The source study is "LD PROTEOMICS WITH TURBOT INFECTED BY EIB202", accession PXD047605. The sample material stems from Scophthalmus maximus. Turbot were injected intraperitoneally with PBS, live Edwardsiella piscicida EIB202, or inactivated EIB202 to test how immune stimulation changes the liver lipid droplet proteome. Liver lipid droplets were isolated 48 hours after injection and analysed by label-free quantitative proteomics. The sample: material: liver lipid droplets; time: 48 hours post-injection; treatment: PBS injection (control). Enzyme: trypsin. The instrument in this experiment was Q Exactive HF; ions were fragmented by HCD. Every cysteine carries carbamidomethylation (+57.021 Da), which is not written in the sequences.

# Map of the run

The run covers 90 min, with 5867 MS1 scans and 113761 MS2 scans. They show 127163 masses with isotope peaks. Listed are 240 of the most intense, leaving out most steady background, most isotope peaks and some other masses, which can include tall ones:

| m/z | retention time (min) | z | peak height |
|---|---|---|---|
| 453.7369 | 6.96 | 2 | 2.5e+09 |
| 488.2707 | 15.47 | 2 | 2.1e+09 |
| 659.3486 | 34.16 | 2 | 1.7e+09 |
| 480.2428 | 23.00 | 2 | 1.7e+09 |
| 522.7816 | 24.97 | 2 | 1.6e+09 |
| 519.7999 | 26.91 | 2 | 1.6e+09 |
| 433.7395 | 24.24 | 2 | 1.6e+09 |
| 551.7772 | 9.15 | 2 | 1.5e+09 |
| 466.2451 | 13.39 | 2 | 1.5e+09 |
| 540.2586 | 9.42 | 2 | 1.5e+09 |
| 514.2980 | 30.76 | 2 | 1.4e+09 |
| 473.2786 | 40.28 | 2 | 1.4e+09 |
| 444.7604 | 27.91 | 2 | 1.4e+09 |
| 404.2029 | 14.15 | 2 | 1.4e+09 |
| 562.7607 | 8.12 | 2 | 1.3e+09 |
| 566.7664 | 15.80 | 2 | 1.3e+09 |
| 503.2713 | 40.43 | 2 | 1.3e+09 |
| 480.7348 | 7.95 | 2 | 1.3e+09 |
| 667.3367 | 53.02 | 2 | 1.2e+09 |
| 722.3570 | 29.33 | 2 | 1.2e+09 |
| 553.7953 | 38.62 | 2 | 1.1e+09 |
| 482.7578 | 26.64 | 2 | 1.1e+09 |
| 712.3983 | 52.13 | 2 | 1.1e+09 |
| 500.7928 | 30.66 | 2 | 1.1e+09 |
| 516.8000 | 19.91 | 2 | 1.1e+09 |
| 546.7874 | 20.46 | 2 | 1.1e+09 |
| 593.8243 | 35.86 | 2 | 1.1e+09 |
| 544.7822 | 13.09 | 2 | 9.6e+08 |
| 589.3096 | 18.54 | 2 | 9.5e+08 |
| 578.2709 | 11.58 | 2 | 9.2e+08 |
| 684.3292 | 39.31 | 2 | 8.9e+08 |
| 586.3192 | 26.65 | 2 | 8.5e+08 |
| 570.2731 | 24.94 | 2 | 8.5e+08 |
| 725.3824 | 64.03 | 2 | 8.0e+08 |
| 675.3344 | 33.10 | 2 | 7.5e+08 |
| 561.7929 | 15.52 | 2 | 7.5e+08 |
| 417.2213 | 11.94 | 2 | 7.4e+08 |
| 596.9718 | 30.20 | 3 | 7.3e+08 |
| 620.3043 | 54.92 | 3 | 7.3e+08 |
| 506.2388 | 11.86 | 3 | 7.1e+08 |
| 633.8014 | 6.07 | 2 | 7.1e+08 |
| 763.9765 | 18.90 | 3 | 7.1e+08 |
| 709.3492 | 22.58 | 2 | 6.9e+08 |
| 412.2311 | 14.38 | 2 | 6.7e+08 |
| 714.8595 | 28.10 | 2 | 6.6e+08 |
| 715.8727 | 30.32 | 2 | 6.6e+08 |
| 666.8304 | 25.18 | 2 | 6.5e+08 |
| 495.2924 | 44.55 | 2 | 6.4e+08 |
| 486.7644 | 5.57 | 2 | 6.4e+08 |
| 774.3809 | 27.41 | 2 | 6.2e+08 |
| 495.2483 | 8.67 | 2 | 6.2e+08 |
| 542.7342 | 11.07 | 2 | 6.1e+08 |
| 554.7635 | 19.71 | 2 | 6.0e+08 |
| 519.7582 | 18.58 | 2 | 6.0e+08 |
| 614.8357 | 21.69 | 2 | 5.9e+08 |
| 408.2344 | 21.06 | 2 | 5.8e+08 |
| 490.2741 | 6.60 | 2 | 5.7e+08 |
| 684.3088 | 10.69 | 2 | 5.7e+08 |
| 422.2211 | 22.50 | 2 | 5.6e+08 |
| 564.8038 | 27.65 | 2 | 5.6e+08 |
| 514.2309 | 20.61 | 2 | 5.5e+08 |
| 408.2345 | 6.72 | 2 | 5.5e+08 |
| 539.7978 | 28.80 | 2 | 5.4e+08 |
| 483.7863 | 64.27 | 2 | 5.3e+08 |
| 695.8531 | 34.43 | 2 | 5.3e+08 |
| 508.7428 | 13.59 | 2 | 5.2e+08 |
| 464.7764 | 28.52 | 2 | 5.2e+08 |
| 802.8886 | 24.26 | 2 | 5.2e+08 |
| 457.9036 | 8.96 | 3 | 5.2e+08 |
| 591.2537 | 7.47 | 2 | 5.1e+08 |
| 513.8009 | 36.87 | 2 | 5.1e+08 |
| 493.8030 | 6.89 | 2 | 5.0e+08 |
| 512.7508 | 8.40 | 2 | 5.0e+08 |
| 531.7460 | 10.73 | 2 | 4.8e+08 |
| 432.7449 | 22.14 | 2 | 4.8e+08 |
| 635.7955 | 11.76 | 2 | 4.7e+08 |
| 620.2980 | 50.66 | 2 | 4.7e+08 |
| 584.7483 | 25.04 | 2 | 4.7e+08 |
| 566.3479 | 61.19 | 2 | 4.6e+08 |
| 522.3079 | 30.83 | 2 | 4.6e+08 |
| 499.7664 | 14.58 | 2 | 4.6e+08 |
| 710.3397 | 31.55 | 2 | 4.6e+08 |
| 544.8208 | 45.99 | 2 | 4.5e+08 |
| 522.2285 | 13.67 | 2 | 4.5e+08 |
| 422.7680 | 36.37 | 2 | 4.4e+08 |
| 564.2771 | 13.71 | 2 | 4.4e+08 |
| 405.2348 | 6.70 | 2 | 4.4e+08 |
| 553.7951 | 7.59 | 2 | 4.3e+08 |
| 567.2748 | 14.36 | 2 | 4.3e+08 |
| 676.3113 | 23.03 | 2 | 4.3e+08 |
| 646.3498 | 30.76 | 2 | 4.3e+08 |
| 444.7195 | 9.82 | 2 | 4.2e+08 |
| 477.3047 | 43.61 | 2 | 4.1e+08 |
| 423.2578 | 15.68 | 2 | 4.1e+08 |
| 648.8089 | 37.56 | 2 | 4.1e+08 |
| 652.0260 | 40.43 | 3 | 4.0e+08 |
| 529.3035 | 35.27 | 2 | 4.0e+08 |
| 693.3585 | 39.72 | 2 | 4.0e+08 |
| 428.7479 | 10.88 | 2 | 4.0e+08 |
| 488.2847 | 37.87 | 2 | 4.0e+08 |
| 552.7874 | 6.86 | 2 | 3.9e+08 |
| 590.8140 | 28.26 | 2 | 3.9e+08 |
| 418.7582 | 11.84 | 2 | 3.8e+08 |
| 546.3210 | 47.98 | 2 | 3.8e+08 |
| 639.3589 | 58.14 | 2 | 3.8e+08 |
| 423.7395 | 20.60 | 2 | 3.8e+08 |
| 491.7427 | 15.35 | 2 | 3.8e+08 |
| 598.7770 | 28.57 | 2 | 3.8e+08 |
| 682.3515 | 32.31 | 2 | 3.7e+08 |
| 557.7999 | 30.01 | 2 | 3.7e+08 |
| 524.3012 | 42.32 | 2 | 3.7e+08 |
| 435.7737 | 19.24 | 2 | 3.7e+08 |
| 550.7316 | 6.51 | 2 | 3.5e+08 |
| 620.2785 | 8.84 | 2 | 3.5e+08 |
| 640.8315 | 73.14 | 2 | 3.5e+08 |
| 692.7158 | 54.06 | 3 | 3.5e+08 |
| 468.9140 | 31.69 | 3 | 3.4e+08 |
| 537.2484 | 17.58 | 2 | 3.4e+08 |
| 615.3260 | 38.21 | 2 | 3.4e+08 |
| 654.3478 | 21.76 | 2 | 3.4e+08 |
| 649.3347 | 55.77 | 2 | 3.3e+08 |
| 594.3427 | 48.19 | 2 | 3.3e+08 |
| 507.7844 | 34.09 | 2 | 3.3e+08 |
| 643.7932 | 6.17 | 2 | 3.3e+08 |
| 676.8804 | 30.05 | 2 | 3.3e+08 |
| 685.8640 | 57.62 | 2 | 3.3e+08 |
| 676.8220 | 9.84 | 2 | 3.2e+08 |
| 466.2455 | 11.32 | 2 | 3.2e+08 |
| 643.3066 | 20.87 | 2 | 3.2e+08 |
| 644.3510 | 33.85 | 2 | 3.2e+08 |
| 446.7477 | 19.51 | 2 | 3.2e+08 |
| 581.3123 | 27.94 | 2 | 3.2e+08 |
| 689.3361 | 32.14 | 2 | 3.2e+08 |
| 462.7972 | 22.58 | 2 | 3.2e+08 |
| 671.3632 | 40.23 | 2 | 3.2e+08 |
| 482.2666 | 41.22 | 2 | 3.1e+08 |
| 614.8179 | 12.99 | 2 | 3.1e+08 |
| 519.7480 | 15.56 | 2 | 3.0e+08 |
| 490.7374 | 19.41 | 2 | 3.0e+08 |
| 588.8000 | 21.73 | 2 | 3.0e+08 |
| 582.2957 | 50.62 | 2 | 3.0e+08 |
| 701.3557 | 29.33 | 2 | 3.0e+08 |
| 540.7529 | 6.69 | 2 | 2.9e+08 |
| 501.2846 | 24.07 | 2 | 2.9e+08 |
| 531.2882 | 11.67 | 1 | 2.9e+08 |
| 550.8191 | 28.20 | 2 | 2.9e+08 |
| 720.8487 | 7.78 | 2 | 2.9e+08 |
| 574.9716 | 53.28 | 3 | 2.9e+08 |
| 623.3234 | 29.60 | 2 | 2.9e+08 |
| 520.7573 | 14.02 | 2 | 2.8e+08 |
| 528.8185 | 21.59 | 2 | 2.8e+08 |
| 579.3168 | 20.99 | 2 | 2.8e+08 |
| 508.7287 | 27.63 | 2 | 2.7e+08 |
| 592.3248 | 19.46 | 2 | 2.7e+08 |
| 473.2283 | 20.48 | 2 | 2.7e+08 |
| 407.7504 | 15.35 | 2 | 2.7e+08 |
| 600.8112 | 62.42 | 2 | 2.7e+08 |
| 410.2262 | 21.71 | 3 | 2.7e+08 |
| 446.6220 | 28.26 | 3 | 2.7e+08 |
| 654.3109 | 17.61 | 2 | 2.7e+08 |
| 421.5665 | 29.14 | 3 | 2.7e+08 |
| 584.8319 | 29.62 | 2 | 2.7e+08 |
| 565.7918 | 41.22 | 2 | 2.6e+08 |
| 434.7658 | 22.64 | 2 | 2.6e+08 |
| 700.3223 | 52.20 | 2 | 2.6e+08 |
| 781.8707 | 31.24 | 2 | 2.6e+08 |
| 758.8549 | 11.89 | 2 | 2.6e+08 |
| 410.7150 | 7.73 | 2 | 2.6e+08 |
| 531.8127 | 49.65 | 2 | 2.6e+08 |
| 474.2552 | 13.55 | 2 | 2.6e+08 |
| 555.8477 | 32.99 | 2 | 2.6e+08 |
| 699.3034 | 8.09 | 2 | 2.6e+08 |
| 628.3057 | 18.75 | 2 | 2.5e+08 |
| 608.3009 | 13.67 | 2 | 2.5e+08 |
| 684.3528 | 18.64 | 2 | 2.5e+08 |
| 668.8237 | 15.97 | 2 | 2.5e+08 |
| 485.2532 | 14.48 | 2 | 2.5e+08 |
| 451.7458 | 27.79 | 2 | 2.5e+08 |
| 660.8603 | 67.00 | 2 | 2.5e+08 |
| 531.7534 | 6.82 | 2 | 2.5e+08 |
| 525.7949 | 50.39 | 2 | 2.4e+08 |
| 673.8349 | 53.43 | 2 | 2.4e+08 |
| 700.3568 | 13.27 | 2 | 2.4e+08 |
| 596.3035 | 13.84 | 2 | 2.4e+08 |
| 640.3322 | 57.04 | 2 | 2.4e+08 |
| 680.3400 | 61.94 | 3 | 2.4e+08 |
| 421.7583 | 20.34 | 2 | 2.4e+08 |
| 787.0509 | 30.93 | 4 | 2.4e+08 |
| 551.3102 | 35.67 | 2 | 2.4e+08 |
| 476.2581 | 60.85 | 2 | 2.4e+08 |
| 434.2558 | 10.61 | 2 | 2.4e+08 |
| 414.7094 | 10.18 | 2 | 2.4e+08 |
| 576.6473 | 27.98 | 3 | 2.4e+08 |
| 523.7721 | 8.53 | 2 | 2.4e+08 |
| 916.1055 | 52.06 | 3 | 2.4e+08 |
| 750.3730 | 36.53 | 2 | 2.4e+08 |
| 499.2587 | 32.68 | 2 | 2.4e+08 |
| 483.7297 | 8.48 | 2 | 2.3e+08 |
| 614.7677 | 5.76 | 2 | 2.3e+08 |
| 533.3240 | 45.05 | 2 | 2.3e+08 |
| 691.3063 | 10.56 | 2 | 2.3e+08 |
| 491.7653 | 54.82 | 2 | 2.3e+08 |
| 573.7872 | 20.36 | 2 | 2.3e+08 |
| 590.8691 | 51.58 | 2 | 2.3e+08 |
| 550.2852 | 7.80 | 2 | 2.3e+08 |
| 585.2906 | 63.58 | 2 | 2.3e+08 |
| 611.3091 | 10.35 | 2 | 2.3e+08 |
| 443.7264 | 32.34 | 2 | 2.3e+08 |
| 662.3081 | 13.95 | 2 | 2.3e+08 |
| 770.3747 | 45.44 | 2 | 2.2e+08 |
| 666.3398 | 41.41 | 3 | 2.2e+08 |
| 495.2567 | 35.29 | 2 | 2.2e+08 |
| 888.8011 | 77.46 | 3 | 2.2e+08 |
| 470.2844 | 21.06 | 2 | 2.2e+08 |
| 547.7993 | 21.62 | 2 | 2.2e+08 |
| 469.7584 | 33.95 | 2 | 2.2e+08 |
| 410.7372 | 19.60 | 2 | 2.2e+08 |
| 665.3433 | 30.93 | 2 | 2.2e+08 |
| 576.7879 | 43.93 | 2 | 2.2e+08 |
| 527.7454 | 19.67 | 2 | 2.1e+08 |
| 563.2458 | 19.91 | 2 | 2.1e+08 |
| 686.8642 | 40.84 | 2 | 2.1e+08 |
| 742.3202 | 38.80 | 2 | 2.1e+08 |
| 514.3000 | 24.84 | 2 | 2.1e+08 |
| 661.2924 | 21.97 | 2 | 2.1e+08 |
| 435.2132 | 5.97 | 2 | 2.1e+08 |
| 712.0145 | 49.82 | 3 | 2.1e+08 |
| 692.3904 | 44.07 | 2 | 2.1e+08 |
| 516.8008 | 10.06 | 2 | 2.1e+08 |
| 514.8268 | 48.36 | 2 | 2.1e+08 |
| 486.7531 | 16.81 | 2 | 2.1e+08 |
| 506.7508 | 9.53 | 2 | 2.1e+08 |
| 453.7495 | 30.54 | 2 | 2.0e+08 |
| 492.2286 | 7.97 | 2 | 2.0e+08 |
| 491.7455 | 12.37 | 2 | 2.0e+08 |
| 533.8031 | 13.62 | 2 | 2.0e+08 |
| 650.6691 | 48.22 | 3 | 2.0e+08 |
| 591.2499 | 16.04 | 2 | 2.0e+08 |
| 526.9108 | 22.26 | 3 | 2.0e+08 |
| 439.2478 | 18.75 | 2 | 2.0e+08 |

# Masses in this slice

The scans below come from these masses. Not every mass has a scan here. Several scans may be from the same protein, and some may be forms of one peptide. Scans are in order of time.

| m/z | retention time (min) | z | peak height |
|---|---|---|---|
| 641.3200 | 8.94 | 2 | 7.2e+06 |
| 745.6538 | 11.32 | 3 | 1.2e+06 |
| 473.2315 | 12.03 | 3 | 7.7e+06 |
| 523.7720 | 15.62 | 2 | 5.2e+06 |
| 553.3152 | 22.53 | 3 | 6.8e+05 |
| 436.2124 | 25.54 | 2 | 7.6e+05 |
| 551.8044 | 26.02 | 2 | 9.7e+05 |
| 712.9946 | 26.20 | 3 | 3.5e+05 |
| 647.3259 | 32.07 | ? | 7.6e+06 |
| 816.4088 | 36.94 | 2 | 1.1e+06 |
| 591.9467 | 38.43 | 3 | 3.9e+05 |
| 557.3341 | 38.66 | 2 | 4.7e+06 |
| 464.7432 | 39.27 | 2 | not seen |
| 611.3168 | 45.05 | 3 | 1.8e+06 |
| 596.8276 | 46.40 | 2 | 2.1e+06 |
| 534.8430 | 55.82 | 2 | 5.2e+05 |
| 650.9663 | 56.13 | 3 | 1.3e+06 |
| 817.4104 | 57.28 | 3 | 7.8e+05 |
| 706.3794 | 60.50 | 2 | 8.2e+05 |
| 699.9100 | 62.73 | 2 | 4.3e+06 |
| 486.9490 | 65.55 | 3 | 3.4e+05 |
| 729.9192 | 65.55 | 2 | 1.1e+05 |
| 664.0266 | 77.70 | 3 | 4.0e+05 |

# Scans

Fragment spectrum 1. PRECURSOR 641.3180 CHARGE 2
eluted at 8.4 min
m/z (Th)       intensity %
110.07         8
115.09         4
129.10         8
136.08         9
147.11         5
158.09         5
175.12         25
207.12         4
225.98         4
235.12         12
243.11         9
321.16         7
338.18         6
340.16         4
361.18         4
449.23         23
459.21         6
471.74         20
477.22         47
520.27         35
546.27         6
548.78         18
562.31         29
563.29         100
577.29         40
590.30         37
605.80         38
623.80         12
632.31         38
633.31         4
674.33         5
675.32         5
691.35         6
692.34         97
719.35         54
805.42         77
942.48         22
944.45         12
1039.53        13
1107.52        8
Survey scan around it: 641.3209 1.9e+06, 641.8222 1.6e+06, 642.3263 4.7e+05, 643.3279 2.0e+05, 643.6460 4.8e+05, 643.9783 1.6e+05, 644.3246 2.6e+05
Sequence: AGGGPHIEPQYR
Estimated confidence: 0.99
Source protein: NADH dehydrogenase [ubiquinone] 1 beta subcomplex subunit 2, mitochondrial (F2P81_019059, A0A6A4SGA4)
Interpreted peaks: 110.07 (immonium H); 136.08 (immonium Y); 158.09 (a(3)); 175.12 (y(1)); 207.12 (int PH-CO); 235.12 (int PH); 243.11 (b(4)); 321.16 (y(2)-NH3); 338.18 (y(2)); 340.16 (b(5)); 449.23 (a(6)); 459.21 (b(6)-H2O); 471.74 (y(7)(2+)); 477.22 (b(6)); 520.27 (y(8)(2+)); 546.27 (y(4)-NH3); 548.78 (y(9)(2+)); 562.31 (a(7)); 563.29 (y(4)); 577.29 (y(10)(2+)); 590.30 (b(7)); 605.80 (y(11)(2+)); 632.31 (prec-H2O(2+)); 691.35 (a(8)); 692.34 (y(5)); 719.35 (b(8)); 805.42 (y(6)); 942.48 (y(7)); 944.45 (b(10)); 1039.53 (y(8)); 1107.52 (b(11))

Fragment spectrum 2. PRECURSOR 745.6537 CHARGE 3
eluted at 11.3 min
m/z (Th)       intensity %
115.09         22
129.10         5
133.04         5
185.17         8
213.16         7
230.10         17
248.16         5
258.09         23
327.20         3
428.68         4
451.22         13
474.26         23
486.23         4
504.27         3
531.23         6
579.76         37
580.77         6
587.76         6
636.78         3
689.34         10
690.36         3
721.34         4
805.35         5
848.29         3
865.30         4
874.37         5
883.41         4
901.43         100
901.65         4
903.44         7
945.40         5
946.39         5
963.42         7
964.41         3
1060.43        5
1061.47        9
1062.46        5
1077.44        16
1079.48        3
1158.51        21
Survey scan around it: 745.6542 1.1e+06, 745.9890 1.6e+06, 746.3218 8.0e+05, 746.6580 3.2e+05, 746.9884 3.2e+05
Sequence: VLNCCGTSANPCPDSQPETK
Estimated confidence: 0.99
Source protein: Tetraspanin (SMAX5B_014430, A0A2U9BZI6)
Interpreted peaks: 129.10 (y(1)-H2O); 133.04 (immonium C(cam)); 185.17 (a(2)); 213.16 (b(2)); 230.10 (int PC-CO); 248.16 (y(2)); 258.09 (int PC); 327.20 (b(3)); 451.22 (y(8)(2+)); 474.26 (y(4)); 531.23 (y(9)(2+)); 579.76 (y(10)(2+)); 636.78 (y(11)(2+)); 689.34 (y(6)); 805.35 (b(7)); 874.37 (b(8)-H2O); 883.41 (y(8)-H2O); 901.43 (y(8)); 945.40 (b(9)-H2O); 946.39 (b(9)-NH3); 963.42 (b(9)); 1060.43 (b(10)-NH3); 1061.47 (y(9)); 1077.44 (b(10)); 1158.51 (y(10))

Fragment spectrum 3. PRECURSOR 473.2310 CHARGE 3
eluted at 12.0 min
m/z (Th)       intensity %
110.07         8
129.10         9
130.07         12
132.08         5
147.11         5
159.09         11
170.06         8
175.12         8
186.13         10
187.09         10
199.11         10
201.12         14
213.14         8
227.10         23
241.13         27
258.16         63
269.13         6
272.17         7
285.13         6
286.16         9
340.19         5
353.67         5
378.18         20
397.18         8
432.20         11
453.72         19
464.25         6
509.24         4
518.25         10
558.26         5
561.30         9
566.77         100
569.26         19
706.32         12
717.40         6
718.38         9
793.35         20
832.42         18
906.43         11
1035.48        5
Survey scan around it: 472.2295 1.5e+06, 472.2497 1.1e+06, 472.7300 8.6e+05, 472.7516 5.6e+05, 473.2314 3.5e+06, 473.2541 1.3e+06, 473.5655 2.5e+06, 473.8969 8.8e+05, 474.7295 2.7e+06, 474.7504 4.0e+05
Sequence: WVPEISHHCPR
Estimated confidence: 0.99
Source protein: Cell division control protein 42 homolog (F2P81_022982, A0A6A4RXX6)
Interpreted peaks: 110.07 (immonium H); 159.09 (immonium W); 175.12 (y(1)); 199.11 (int PE-CO); 201.12 (int IS); 227.10 (int PE); 258.16 (a(2)); 272.17 (y(2)); 285.13 (y(4)(2+)); 286.16 (b(2)); 340.19 (int PEI); 353.67 (y(5)(2+)); 378.18 (y(9)(3+)); 397.18 (y(6)(2+)); 432.20 (y(3)); 453.72 (y(7)(2+)); 509.24 (y(8)-H2O(2+)); 518.25 (y(8)(2+)); 558.26 (y(9)-NH3(2+)); 566.77 (y(9)(2+)); 569.26 (y(4)); 706.32 (y(5)); 793.35 (y(6)); 906.43 (y(7)); 1035.48 (y(8))

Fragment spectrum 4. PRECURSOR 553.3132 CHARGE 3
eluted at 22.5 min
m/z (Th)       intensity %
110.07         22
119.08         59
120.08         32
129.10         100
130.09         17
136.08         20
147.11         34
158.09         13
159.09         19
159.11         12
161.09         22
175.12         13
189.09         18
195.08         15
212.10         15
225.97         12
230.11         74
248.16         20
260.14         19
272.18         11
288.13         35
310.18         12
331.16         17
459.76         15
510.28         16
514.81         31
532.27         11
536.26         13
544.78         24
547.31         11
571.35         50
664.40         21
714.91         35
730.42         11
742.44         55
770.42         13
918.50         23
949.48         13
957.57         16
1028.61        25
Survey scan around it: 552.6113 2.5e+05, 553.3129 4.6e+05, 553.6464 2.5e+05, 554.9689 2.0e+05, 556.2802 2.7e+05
Sequence: TQTWIASKPQAVVTK
Estimated confidence: 0.99
Source protein: Cell division control protein 42 homolog (F2P81_022982, A0A6A4RXX6)
Interpreted peaks: 129.10 (y(1)-H2O); 130.09 (y(1)-NH3); 147.11 (y(1)); 159.09 (immonium W); 212.10 (b(2)-H2O); 230.11 (b(2)); 248.16 (y(2)); 260.14 (int TW-CO); 288.13 (int TW); 331.16 (b(3)); 514.81 (y(10)(2+)); 547.31 (prec-H2O(3+)); 571.35 (y(11)(2+)); 664.40 (y(12)(2+)); 714.91 (y(13)(2+)); 742.44 (y(7)); 957.57 (y(9)); 1028.61 (y(10))

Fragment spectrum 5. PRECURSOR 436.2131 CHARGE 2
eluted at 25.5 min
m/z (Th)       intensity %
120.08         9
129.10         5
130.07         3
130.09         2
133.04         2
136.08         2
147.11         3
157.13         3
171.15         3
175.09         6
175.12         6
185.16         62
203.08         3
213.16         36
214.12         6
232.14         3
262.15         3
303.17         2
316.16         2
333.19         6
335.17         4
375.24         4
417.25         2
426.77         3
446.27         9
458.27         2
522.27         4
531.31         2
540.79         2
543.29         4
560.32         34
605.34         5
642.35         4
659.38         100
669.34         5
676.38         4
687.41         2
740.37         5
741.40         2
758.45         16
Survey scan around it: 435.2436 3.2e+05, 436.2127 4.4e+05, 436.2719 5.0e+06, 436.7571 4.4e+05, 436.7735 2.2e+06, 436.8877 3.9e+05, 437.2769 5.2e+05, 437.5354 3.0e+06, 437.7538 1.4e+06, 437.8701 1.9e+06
Sequence: no peptide assigned
Part of the spectrum fits: IVVNLTGR, charge 2, m/z 436.27; its peaks: 175.12 (y(1)); 213.16 (b(2)); 232.14 (y(2)); 333.19 (y(3)); 446.27 (y(4)); 560.32 (y(5)); 659.38 (y(6)); 758.45 (y(7))

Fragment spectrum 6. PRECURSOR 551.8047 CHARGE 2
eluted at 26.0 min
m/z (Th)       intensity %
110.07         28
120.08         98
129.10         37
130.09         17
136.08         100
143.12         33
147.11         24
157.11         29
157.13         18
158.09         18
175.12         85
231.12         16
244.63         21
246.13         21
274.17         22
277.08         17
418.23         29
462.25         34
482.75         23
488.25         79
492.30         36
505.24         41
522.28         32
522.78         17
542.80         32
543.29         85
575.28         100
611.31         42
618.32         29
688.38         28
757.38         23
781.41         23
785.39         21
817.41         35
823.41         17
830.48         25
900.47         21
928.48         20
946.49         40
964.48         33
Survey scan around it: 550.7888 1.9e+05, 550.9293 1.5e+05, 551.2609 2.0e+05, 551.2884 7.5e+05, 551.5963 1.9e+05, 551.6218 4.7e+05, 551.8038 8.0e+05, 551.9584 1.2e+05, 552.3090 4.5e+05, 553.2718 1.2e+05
Sequence: RPELDAVFR
Estimated confidence: 0.99
Source protein: Phosphoinositide phospholipase C (plcd3a, A0A8D3CWI8)
Interpreted peaks: 120.08 (immonium F); 157.11 (y(1)-H2O); 158.09 (y(1)-NH3); 175.12 (y(1)); 492.30 (y(4)); 542.80 (prec-H2O(2+)); 543.29 (prec-NH3(2+)); 611.31 (b(5)); 781.41 (b(7)); 928.48 (b(8)); 946.49 (y(8))

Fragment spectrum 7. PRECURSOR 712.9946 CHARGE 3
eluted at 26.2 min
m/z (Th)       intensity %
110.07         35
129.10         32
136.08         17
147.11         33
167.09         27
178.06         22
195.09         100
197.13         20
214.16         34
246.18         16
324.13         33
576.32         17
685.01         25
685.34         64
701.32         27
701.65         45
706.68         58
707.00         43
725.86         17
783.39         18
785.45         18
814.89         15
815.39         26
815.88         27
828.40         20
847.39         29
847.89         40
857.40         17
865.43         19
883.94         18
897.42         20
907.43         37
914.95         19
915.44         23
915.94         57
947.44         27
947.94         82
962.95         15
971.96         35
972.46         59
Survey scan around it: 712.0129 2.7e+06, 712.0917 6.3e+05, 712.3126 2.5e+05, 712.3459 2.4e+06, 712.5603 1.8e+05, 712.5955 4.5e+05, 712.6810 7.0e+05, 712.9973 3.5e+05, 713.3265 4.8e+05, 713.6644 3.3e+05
Sequence: GHETFDVTGLHDHDSGWVK
Estimated confidence: 0.90
Source protein: Chitinase domain-containing protein 1 (SMAX5B_009870, A0A2U9BVQ5)
Interpreted peaks: 110.07 (immonium H); 129.10 (y(1)-H2O); 147.11 (y(1)); 167.09 (a(2)); 195.09 (b(2)); 246.18 (y(2)); 324.13 (b(3)); 576.32 (y(5)); 725.86 (y(13)(2+)); 828.40 (y(7)); 907.43 (y(16)(2+)); 962.95 (y(17)-H2O(2+)); 971.96 (y(17)(2+)); 972.46 (y(17)(2+) isotope)

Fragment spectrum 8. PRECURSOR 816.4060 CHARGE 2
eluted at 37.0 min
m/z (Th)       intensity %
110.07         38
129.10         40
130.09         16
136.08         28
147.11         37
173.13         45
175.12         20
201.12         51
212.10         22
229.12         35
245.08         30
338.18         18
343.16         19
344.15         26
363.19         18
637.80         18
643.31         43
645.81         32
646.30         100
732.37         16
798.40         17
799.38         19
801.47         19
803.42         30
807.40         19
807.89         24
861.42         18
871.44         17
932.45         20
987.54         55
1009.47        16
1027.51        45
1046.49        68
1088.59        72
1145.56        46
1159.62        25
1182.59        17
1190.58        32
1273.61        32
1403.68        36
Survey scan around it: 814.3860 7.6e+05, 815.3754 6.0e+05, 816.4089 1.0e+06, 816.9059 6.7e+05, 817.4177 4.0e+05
Sequence: VEDEATGEVDDIIVK
Estimated confidence: 0.99
Source protein: Transcriptional repressor CTCF (SMAX5B_012401, A0A2U9BCV4)
Interpreted peaks: 129.10 (y(1)-H2O); 130.09 (y(1)-NH3); 147.11 (y(1)); 201.12 (a(2)); 229.12 (b(2)); 344.15 (b(3)); 801.47 (y(7)); 807.40 (prec-H2O(2+)); 807.89 (prec-NH3(2+)); 987.54 (y(9)); 1088.59 (y(10)); 1159.62 (y(11)); 1403.68 (y(13))

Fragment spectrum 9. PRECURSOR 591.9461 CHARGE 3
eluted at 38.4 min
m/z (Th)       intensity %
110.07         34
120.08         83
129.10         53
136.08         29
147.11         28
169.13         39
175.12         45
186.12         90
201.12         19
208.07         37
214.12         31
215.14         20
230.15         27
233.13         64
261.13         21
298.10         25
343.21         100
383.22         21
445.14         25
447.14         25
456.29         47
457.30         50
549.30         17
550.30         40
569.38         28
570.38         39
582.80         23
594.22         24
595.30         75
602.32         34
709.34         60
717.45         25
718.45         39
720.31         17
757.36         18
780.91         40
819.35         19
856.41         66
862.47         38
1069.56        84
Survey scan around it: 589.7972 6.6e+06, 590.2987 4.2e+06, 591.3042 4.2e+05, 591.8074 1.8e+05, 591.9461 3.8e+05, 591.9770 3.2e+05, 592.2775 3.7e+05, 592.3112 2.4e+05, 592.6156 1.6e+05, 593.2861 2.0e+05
Sequence: M(+15.99)LSLENDVFNPDHAR
Estimated confidence: 0.99
Source protein: Phosphoinositide phospholipase C (plcd3a, A0A8D3CWI8)
Interpreted peaks: 110.07 (immonium H); 120.08 (immonium F); 175.12 (y(1)); 233.13 (a(2)); 261.13 (b(2)); 383.22 (y(3)); 595.30 (y(5)); 709.34 (y(6)); 757.36 (y(13)(2+)); 819.35 (b(7)); 856.41 (y(7))

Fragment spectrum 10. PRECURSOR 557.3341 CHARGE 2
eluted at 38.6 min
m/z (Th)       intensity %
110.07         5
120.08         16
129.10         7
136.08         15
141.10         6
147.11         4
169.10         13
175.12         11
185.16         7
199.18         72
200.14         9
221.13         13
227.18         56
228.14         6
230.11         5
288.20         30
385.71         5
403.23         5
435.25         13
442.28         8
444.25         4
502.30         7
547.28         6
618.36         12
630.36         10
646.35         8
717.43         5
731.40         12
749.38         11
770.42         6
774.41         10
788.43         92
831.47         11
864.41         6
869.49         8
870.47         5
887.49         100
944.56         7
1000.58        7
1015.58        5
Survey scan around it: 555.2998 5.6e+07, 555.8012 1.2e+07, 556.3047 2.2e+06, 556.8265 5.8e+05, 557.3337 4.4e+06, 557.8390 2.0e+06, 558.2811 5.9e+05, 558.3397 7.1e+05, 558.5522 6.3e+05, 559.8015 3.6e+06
Sequence: LLVGTQVDLR
Estimated confidence: 0.99
Source protein: Cell division control protein 42 homolog (F2P81_022982, A0A6A4RXX6)
Interpreted peaks: 175.12 (y(1)); 199.18 (a(2)); 200.14 (int QV-CO); 227.18 (b(2)); 228.14 (int QV); 230.11 (int TQ); 288.20 (y(2)); 385.71 (y(7)-H2O(2+)); 403.23 (y(3)); 435.25 (y(8)-H2O(2+)); 444.25 (y(8)(2+)); 502.30 (y(4)); 630.36 (y(5)); 731.40 (y(6)); 770.42 (y(7)-H2O); 788.43 (y(7)); 870.47 (y(8)-NH3); 887.49 (y(8)); 1000.58 (y(9))

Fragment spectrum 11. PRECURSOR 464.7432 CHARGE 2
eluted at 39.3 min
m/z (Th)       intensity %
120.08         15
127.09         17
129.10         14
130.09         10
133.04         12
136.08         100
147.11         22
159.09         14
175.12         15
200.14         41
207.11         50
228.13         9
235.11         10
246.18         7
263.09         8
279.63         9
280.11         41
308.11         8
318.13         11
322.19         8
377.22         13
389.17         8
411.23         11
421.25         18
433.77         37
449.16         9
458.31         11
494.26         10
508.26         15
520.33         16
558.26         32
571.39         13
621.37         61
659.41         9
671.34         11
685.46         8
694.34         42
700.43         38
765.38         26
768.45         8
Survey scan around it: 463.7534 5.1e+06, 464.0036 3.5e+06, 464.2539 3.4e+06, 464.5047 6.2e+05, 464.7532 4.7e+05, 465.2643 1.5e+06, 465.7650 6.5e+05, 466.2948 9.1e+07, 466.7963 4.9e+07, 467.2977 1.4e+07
Sequence: CFTVVFR
Estimated confidence: 0.90
Source protein: Phosphoinositide phospholipase C (plcd3a, A0A8D3CWI8)
Interpreted peaks: 120.08 (immonium F); 133.04 (a(1)); 175.12 (y(1)); 280.11 (a(2)); 308.11 (b(2)); 322.19 (y(2)); 421.25 (y(3)); 520.33 (y(4)); 621.37 (y(5)); 768.45 (y(6))

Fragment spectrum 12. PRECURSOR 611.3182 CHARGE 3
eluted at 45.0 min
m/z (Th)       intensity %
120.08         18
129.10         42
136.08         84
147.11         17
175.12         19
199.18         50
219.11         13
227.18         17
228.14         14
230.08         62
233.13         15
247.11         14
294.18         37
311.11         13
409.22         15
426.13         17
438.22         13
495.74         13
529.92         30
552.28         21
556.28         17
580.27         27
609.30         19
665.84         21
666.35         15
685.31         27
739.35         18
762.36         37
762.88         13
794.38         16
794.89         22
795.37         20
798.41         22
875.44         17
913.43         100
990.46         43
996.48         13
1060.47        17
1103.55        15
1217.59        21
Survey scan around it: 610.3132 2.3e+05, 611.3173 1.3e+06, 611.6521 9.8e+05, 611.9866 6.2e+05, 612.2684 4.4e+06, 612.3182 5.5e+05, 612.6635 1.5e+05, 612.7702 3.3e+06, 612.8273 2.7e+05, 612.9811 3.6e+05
Sequence: LLQM(+15.99)INIDLSEHYAR
Estimated confidence: 0.99
Source protein: Phosphoinositide phospholipase C (plcd3a, A0A8D3CWI8)
Interpreted peaks: 136.08 (immonium Y); 175.12 (y(1)); 199.18 (a(2)); 227.18 (b(2)); 228.14 (int IN); 409.22 (y(3)); 438.22 (y(7)(2+)); 495.74 (y(8)(2+)); 552.28 (y(9)(2+)); 609.30 (y(10)(2+)); 665.84 (y(11)(2+)); 739.35 (y(12)(2+)); 762.36 (y(6)); 794.38 (y(13)-H2O(2+)); 794.89 (y(13)-NH3(2+)); 875.44 (y(7)); 990.46 (y(8)); 1103.55 (y(9)); 1217.59 (y(10))
Probably co-isolated: YM(+15.99)DIEFDFK, charge 2, m/z 612.27; its peaks: 147.11 (y(1)); 294.18 (y(2)); 311.11 (b(2)); 426.13 (b(3)); 556.28 (y(4)); 798.41 (y(6)); 913.43 (y(7)); 1060.47 (y(8))

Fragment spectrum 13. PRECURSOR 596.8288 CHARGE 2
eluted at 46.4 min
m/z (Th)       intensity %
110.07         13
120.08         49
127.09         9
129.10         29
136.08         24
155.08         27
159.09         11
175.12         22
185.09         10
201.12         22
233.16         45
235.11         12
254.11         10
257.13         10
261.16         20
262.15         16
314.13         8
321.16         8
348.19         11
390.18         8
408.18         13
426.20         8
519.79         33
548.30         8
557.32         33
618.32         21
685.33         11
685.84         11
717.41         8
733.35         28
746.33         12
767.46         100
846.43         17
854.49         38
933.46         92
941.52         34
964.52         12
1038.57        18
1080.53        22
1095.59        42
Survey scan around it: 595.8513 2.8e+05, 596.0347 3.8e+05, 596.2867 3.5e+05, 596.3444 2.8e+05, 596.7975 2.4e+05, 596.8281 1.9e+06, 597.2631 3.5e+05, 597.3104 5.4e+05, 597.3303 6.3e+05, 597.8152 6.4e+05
Sequence: PGPSSPLPWVR
Estimated confidence: 0.99
Source protein: Chitinase domain-containing protein 1 (SMAX5B_009870, A0A2U9BVQ5)
Interpreted peaks: 127.09 (a(2)); 155.08 (b(2)); 159.09 (immonium W); 175.12 (y(1)); 185.09 (int PS); 321.16 (b(4)-H2O); 408.18 (b(5)-H2O); 426.20 (b(5)); 519.79 (y(9)(2+)); 548.30 (y(10)(2+)); 557.32 (y(4)); 618.32 (b(7)-H2O); 767.46 (y(6)); 854.49 (y(7)); 941.52 (y(8)); 1038.57 (y(9)); 1095.59 (y(10))

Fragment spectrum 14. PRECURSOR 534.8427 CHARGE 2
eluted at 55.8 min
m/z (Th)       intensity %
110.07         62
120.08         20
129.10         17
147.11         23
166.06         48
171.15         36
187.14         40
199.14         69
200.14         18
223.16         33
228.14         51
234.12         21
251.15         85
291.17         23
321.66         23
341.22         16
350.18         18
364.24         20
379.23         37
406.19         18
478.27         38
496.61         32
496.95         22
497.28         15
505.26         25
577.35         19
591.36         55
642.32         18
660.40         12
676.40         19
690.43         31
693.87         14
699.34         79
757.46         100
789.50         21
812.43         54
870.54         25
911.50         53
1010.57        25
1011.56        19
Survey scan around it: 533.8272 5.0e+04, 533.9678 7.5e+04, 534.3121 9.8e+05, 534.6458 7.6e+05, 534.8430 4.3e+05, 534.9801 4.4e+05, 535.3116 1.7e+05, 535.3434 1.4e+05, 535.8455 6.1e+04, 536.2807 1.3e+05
Sequence: VVLPTLASIR
Estimated confidence: 0.45
Alternative assignments: VVLPTLASLR, 0.45
Mass alone cannot separate the I and L versions.
Source protein: 1-phosphatidylinositol 4,5-bisphosphate phosphodiesterase (SMAX5B_008291, A0A2U9CV79)
Interpreted peaks, taking the likeliest candidate: 171.15 (a(2)); 199.14 (b(2)); 379.23 (y(7)(2+)); 660.40 (y(6)); 757.46 (y(7)); 870.54 (y(8))

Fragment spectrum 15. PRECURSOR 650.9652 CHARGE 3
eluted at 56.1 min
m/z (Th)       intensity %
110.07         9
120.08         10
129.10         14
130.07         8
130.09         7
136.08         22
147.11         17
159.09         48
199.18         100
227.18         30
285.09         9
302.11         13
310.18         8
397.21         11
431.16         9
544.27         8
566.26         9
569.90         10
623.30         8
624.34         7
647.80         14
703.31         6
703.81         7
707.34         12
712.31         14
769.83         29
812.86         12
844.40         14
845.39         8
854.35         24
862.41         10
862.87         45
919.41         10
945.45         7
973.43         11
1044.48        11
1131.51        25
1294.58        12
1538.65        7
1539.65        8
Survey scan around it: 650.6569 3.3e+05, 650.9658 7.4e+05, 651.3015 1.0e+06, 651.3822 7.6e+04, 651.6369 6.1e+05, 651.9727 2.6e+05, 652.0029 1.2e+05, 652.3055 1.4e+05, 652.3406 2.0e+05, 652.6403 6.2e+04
Sequence: LLWDEYSAEHYFSYK
Estimated confidence: 0.90
Source protein: Chitinase domain-containing protein 1 (SMAX5B_009870, A0A2U9BVQ5)
Interpreted peaks: 110.07 (immonium H); 120.08 (immonium F); 129.10 (y(1)-H2O); 130.09 (y(1)-NH3); 136.08 (immonium Y); 147.11 (y(1)); 159.09 (immonium W); 199.18 (a(2)); 227.18 (b(2)); 302.11 (int WD); 310.18 (y(2)); 397.21 (y(3)); 431.16 (int WDE); 544.27 (y(4)); 566.26 (y(9)(2+)); 647.80 (y(10)(2+)); 703.31 (y(11)-H2O(2+)); 703.81 (y(11)-NH3(2+)); 707.34 (y(5)); 712.31 (y(11)(2+)); 769.83 (y(12)(2+)); 844.40 (y(6)); 854.35 (y(13)-NH3(2+)); 862.87 (y(13)(2+)); 919.41 (y(14)(2+)); 973.43 (y(7)); 1044.48 (y(8)); 1131.51 (y(9)); 1294.58 (y(10)); 1538.65 (y(12)); 1539.65 (y(12) isotope)

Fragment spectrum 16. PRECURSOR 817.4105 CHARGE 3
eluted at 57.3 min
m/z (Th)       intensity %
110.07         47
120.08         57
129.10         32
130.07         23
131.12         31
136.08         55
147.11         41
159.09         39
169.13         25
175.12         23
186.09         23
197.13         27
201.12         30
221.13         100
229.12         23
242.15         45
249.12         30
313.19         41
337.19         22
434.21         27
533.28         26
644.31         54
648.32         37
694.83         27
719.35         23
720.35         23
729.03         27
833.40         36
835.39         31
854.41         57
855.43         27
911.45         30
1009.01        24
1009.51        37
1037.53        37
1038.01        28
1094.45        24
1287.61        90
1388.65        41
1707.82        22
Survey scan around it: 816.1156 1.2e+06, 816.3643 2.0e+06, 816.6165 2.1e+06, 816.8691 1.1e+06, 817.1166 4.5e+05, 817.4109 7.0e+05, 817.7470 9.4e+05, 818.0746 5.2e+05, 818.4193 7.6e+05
Sequence: TFQGPVLGYVTPWNSHGYEVAK
Estimated confidence: 0.90
Source protein: Chitinase domain-containing protein 1 (SMAX5B_009870, A0A2U9BVQ5)
Interpreted peaks: 110.07 (immonium H); 120.08 (immonium F); 129.10 (y(1)-H2O); 136.08 (immonium Y); 147.11 (y(1)); 159.09 (immonium W); 169.13 (int PV-CO); 186.09 (int QG); 197.13 (int PV); 201.12 (y(2)-NH3); 221.13 (a(2)); 249.12 (b(2)); 644.31 (y(11)(2+)); 694.83 (y(12)(2+)); 854.41 (y(15)(2+)); 1009.01 (y(18)(2+)); 1009.51 (y(18)(2+) isotope); 1037.53 (y(19)(2+)); 1287.61 (y(11)); 1388.65 (y(12)); 1707.82 (y(15))
Probably co-isolated: VEVYHEDSWGTVCDDHWSIINADVVCR, charge 4, m/z 816.11; its peaks: 175.12 (y(1)); 229.12 (b(2)); 533.28 (y(4)); 648.32 (y(5)); 719.35 (y(6)); 833.40 (y(7))

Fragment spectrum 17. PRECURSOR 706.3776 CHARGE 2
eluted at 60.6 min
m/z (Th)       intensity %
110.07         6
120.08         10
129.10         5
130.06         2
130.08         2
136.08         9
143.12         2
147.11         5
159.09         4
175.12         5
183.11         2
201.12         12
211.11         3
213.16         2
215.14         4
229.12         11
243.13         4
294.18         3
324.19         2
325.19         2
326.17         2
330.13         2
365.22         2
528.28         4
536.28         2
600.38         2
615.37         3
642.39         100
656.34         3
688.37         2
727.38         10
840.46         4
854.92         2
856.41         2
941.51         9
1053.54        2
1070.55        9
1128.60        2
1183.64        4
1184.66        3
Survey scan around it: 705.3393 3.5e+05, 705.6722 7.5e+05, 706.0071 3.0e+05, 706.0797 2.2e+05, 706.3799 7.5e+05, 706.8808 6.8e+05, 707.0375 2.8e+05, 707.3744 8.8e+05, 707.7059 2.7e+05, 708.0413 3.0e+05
Sequence: EVIETIAQYAFK
Estimated confidence: 0.99
Source protein: Phosphoinositide phospholipase C (plcd3a, A0A8D3CWI8)
Interpreted peaks: 120.08 (immonium F); 129.10 (y(1)-H2O); 130.08 (y(1)-NH3); 136.08 (immonium Y); 147.11 (y(1)); 201.12 (a(2)); 211.11 (b(2)-H2O); 229.12 (b(2)); 294.18 (y(2)); 324.19 (b(3)-H2O); 365.22 (y(3)); 528.28 (y(4)); 656.34 (y(5)); 727.38 (y(6)); 840.46 (y(7)); 941.51 (y(8)); 1053.54 (y(9)-NH3); 1070.55 (y(9)); 1183.64 (y(10))

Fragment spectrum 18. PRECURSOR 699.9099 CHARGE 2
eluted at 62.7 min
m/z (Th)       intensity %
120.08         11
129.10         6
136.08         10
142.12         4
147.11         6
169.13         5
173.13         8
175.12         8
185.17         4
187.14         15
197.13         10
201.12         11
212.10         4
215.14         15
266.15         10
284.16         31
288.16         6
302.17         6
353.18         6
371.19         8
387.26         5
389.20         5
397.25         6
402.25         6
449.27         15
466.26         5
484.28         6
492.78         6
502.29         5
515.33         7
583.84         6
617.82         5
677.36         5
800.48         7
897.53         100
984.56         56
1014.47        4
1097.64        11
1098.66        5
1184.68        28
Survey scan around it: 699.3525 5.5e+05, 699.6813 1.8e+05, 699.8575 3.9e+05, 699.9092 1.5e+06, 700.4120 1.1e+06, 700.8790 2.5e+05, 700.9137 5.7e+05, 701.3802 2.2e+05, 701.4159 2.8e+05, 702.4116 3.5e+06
Sequence: LTSLSPVWLQVR
Estimated confidence: 0.99
Source protein: Chitinase domain-containing protein 1 (SMAX5B_009870, A0A2U9BVQ5)
Interpreted peaks: 173.13 (int SL-CO); 175.12 (y(1)); 187.14 (a(2)); 197.13 (b(2)-H2O); 201.12 (int SL); 215.14 (b(2)); 284.16 (b(3)-H2O); 288.16 (int SLS); 302.17 (b(3)); 389.20 (int TSLS); 397.25 (b(4)-H2O); 402.25 (y(3)); 449.27 (y(7)(2+)); 484.28 (b(5)-H2O); 492.78 (y(8)(2+)); 502.29 (b(5)); 515.33 (y(4)); 583.84 (y(10)-H2O(2+)); 800.48 (y(6)); 897.53 (y(7)); 984.56 (y(8)); 1097.64 (y(9)); 1184.68 (y(10))

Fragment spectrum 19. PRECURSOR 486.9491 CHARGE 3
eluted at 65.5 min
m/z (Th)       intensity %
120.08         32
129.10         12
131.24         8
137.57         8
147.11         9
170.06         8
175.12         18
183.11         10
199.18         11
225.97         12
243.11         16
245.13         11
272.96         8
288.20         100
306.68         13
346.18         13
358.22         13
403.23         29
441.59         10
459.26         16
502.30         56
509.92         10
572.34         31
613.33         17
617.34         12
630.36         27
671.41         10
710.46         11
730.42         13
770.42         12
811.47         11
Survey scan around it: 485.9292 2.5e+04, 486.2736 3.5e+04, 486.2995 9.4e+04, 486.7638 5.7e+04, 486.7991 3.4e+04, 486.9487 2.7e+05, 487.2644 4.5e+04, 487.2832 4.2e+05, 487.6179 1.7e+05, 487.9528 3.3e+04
Against scan 10, this peptide measures about 345.17 Da heavier. Recurring here: that scan's y(1), y(2), y(3), y(4) and y(5). Moved by the same mass: that scan's b(2) to 572.34 (b(5) here).
Sequence: TPFLLVGTQVDLR
Estimated confidence: 0.99
Source protein: Cell division control protein 42 homolog (F2P81_022982, A0A6A4RXX6)
Interpreted peaks: 120.08 (immonium F); 175.12 (y(1)); 245.13 (int PF); 288.20 (y(2)); 306.68 (y(5)-H2O(2+)); 346.18 (b(3)); 403.23 (y(3)); 459.26 (b(4)); 502.30 (y(4)); 572.34 (b(5)); 613.33 (y(5)-NH3); 630.36 (y(5)); 671.41 (b(6)); 770.42 (y(7)-H2O); 811.47 (b(8)-H2O)

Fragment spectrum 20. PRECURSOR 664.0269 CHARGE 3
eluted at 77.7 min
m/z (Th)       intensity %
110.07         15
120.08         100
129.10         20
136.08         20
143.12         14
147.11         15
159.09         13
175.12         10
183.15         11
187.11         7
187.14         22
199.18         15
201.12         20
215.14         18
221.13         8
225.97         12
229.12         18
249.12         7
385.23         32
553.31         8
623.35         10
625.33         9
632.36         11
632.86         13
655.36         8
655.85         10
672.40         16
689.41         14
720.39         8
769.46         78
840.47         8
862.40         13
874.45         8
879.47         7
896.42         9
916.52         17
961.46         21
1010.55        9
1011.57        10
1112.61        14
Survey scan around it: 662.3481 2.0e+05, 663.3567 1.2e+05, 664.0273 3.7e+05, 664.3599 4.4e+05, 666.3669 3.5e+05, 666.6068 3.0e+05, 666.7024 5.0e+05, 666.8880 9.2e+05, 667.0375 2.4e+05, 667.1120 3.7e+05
Sequence: LDVNSFDAVIFPGGQGIIK
Estimated confidence: 0.90
Source protein: Glutamine amidotransferase class 1 domain containing 3, like (gatd3l, A0A8D2ZX99)
Interpreted peaks: 120.08 (immonium F); 129.10 (y(1)-H2O); 147.11 (y(1)); 187.14 (y(3)(2+)); 201.12 (a(2)); 229.12 (b(2)); 385.23 (y(8)(2+)); 672.40 (y(7)); 769.46 (y(8)); 862.40 (b(8)); 916.52 (y(9)); 961.46 (b(9))

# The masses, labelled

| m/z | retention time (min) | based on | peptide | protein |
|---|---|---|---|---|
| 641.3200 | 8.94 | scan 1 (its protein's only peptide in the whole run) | AGGGPHIEPQYR | NADH dehydrogenase [ubiquinone] 1 beta subcomplex subunit 2, mitochondrial (A0A6A4SGA4) (rests on one peptide) |
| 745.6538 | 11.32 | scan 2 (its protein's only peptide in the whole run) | VLNCCGTSANPCPDSQPETK | Tetraspanin (A0A2U9BZI6) (rests on one peptide) |
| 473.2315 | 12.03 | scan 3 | WVPEISHHCPR | Cell division control protein 42 homolog (A0A6A4RXX6) |
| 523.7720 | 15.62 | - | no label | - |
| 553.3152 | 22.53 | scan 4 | TQTWIASKPQAVVTK | Cell division control protein 42 homolog (A0A6A4RXX6) |
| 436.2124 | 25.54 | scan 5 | no label | - |
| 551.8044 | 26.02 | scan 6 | RPELDAVFR | plcd3a |
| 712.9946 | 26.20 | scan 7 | GHETFDVTGLHDHDSGWVK | Chitinase domain-containing protein 1 (A0A2U9BVQ5) |
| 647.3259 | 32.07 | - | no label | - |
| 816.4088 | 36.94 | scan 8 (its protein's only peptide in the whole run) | VEDEATGEVDDIIVK | Transcriptional repressor CTCF (A0A2U9BCV4) (rests on one peptide) |
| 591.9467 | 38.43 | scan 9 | M(+15.99)LSLENDVFNPDHAR | plcd3a |
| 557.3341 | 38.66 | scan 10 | LLVGTQVDLR | Cell division control protein 42 homolog (A0A6A4RXX6) |
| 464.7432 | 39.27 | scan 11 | CFTVVFR | plcd3a |
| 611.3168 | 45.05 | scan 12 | LLQM(+15.99)INIDLSEHYAR | plcd3a |
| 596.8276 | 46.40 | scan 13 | PGPSSPLPWVR | Chitinase domain-containing protein 1 (A0A2U9BVQ5) |
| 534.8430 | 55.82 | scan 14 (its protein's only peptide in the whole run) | VVLPTLASIR (I or L uncertain) | 1-phosphatidylinositol 4,5-bisphosphate phosphodiesterase (A0A2U9CV79) (rests on one peptide) |
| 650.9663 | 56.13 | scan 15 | LLWDEYSAEHYFSYK | Chitinase domain-containing protein 1 (A0A2U9BVQ5) |
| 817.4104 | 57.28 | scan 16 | TFQGPVLGYVTPWNSHGYEVAK | Chitinase domain-containing protein 1 (A0A2U9BVQ5) |
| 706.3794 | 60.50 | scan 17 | EVIETIAQYAFK | plcd3a |
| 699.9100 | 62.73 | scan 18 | LTSLSPVWLQVR | Chitinase domain-containing protein 1 (A0A2U9BVQ5) |
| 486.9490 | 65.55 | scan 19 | TPFLLVGTQVDLR | Cell division control protein 42 homolog (A0A6A4RXX6) |
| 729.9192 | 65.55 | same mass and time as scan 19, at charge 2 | TPFLLVGTQVDLR | Cell division control protein 42 homolog (A0A6A4RXX6) |
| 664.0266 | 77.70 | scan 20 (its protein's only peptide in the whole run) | LDVNSFDAVIFPGGQGIIK | gatd3l (rests on one peptide) |

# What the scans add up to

- Scans 3, 4, 10 and 19: 4 peptides of Cell division control protein 42 homolog (F2P81_022982, A0A6A4RXX6). These scans cover residues 148-162 and 472-495 of its 566 residues.
- Scans 6, 9, 11, 12 and 17: 5 peptides of Phosphoinositide phospholipase C (plcd3a, A0A8D3CWI8). These scans cover residues 191-197, 247-261, 290-298, 356-370 and 445-456 of its 843 residues.
- Scans 7, 13, 15, 16 and 18: 5 peptides of Chitinase domain-containing protein 1 (SMAX5B_009870, A0A2U9BVQ5). These scans cover residues 84-105, 111-122, 125-143, 276-286 and 337-351 of its 396 residues.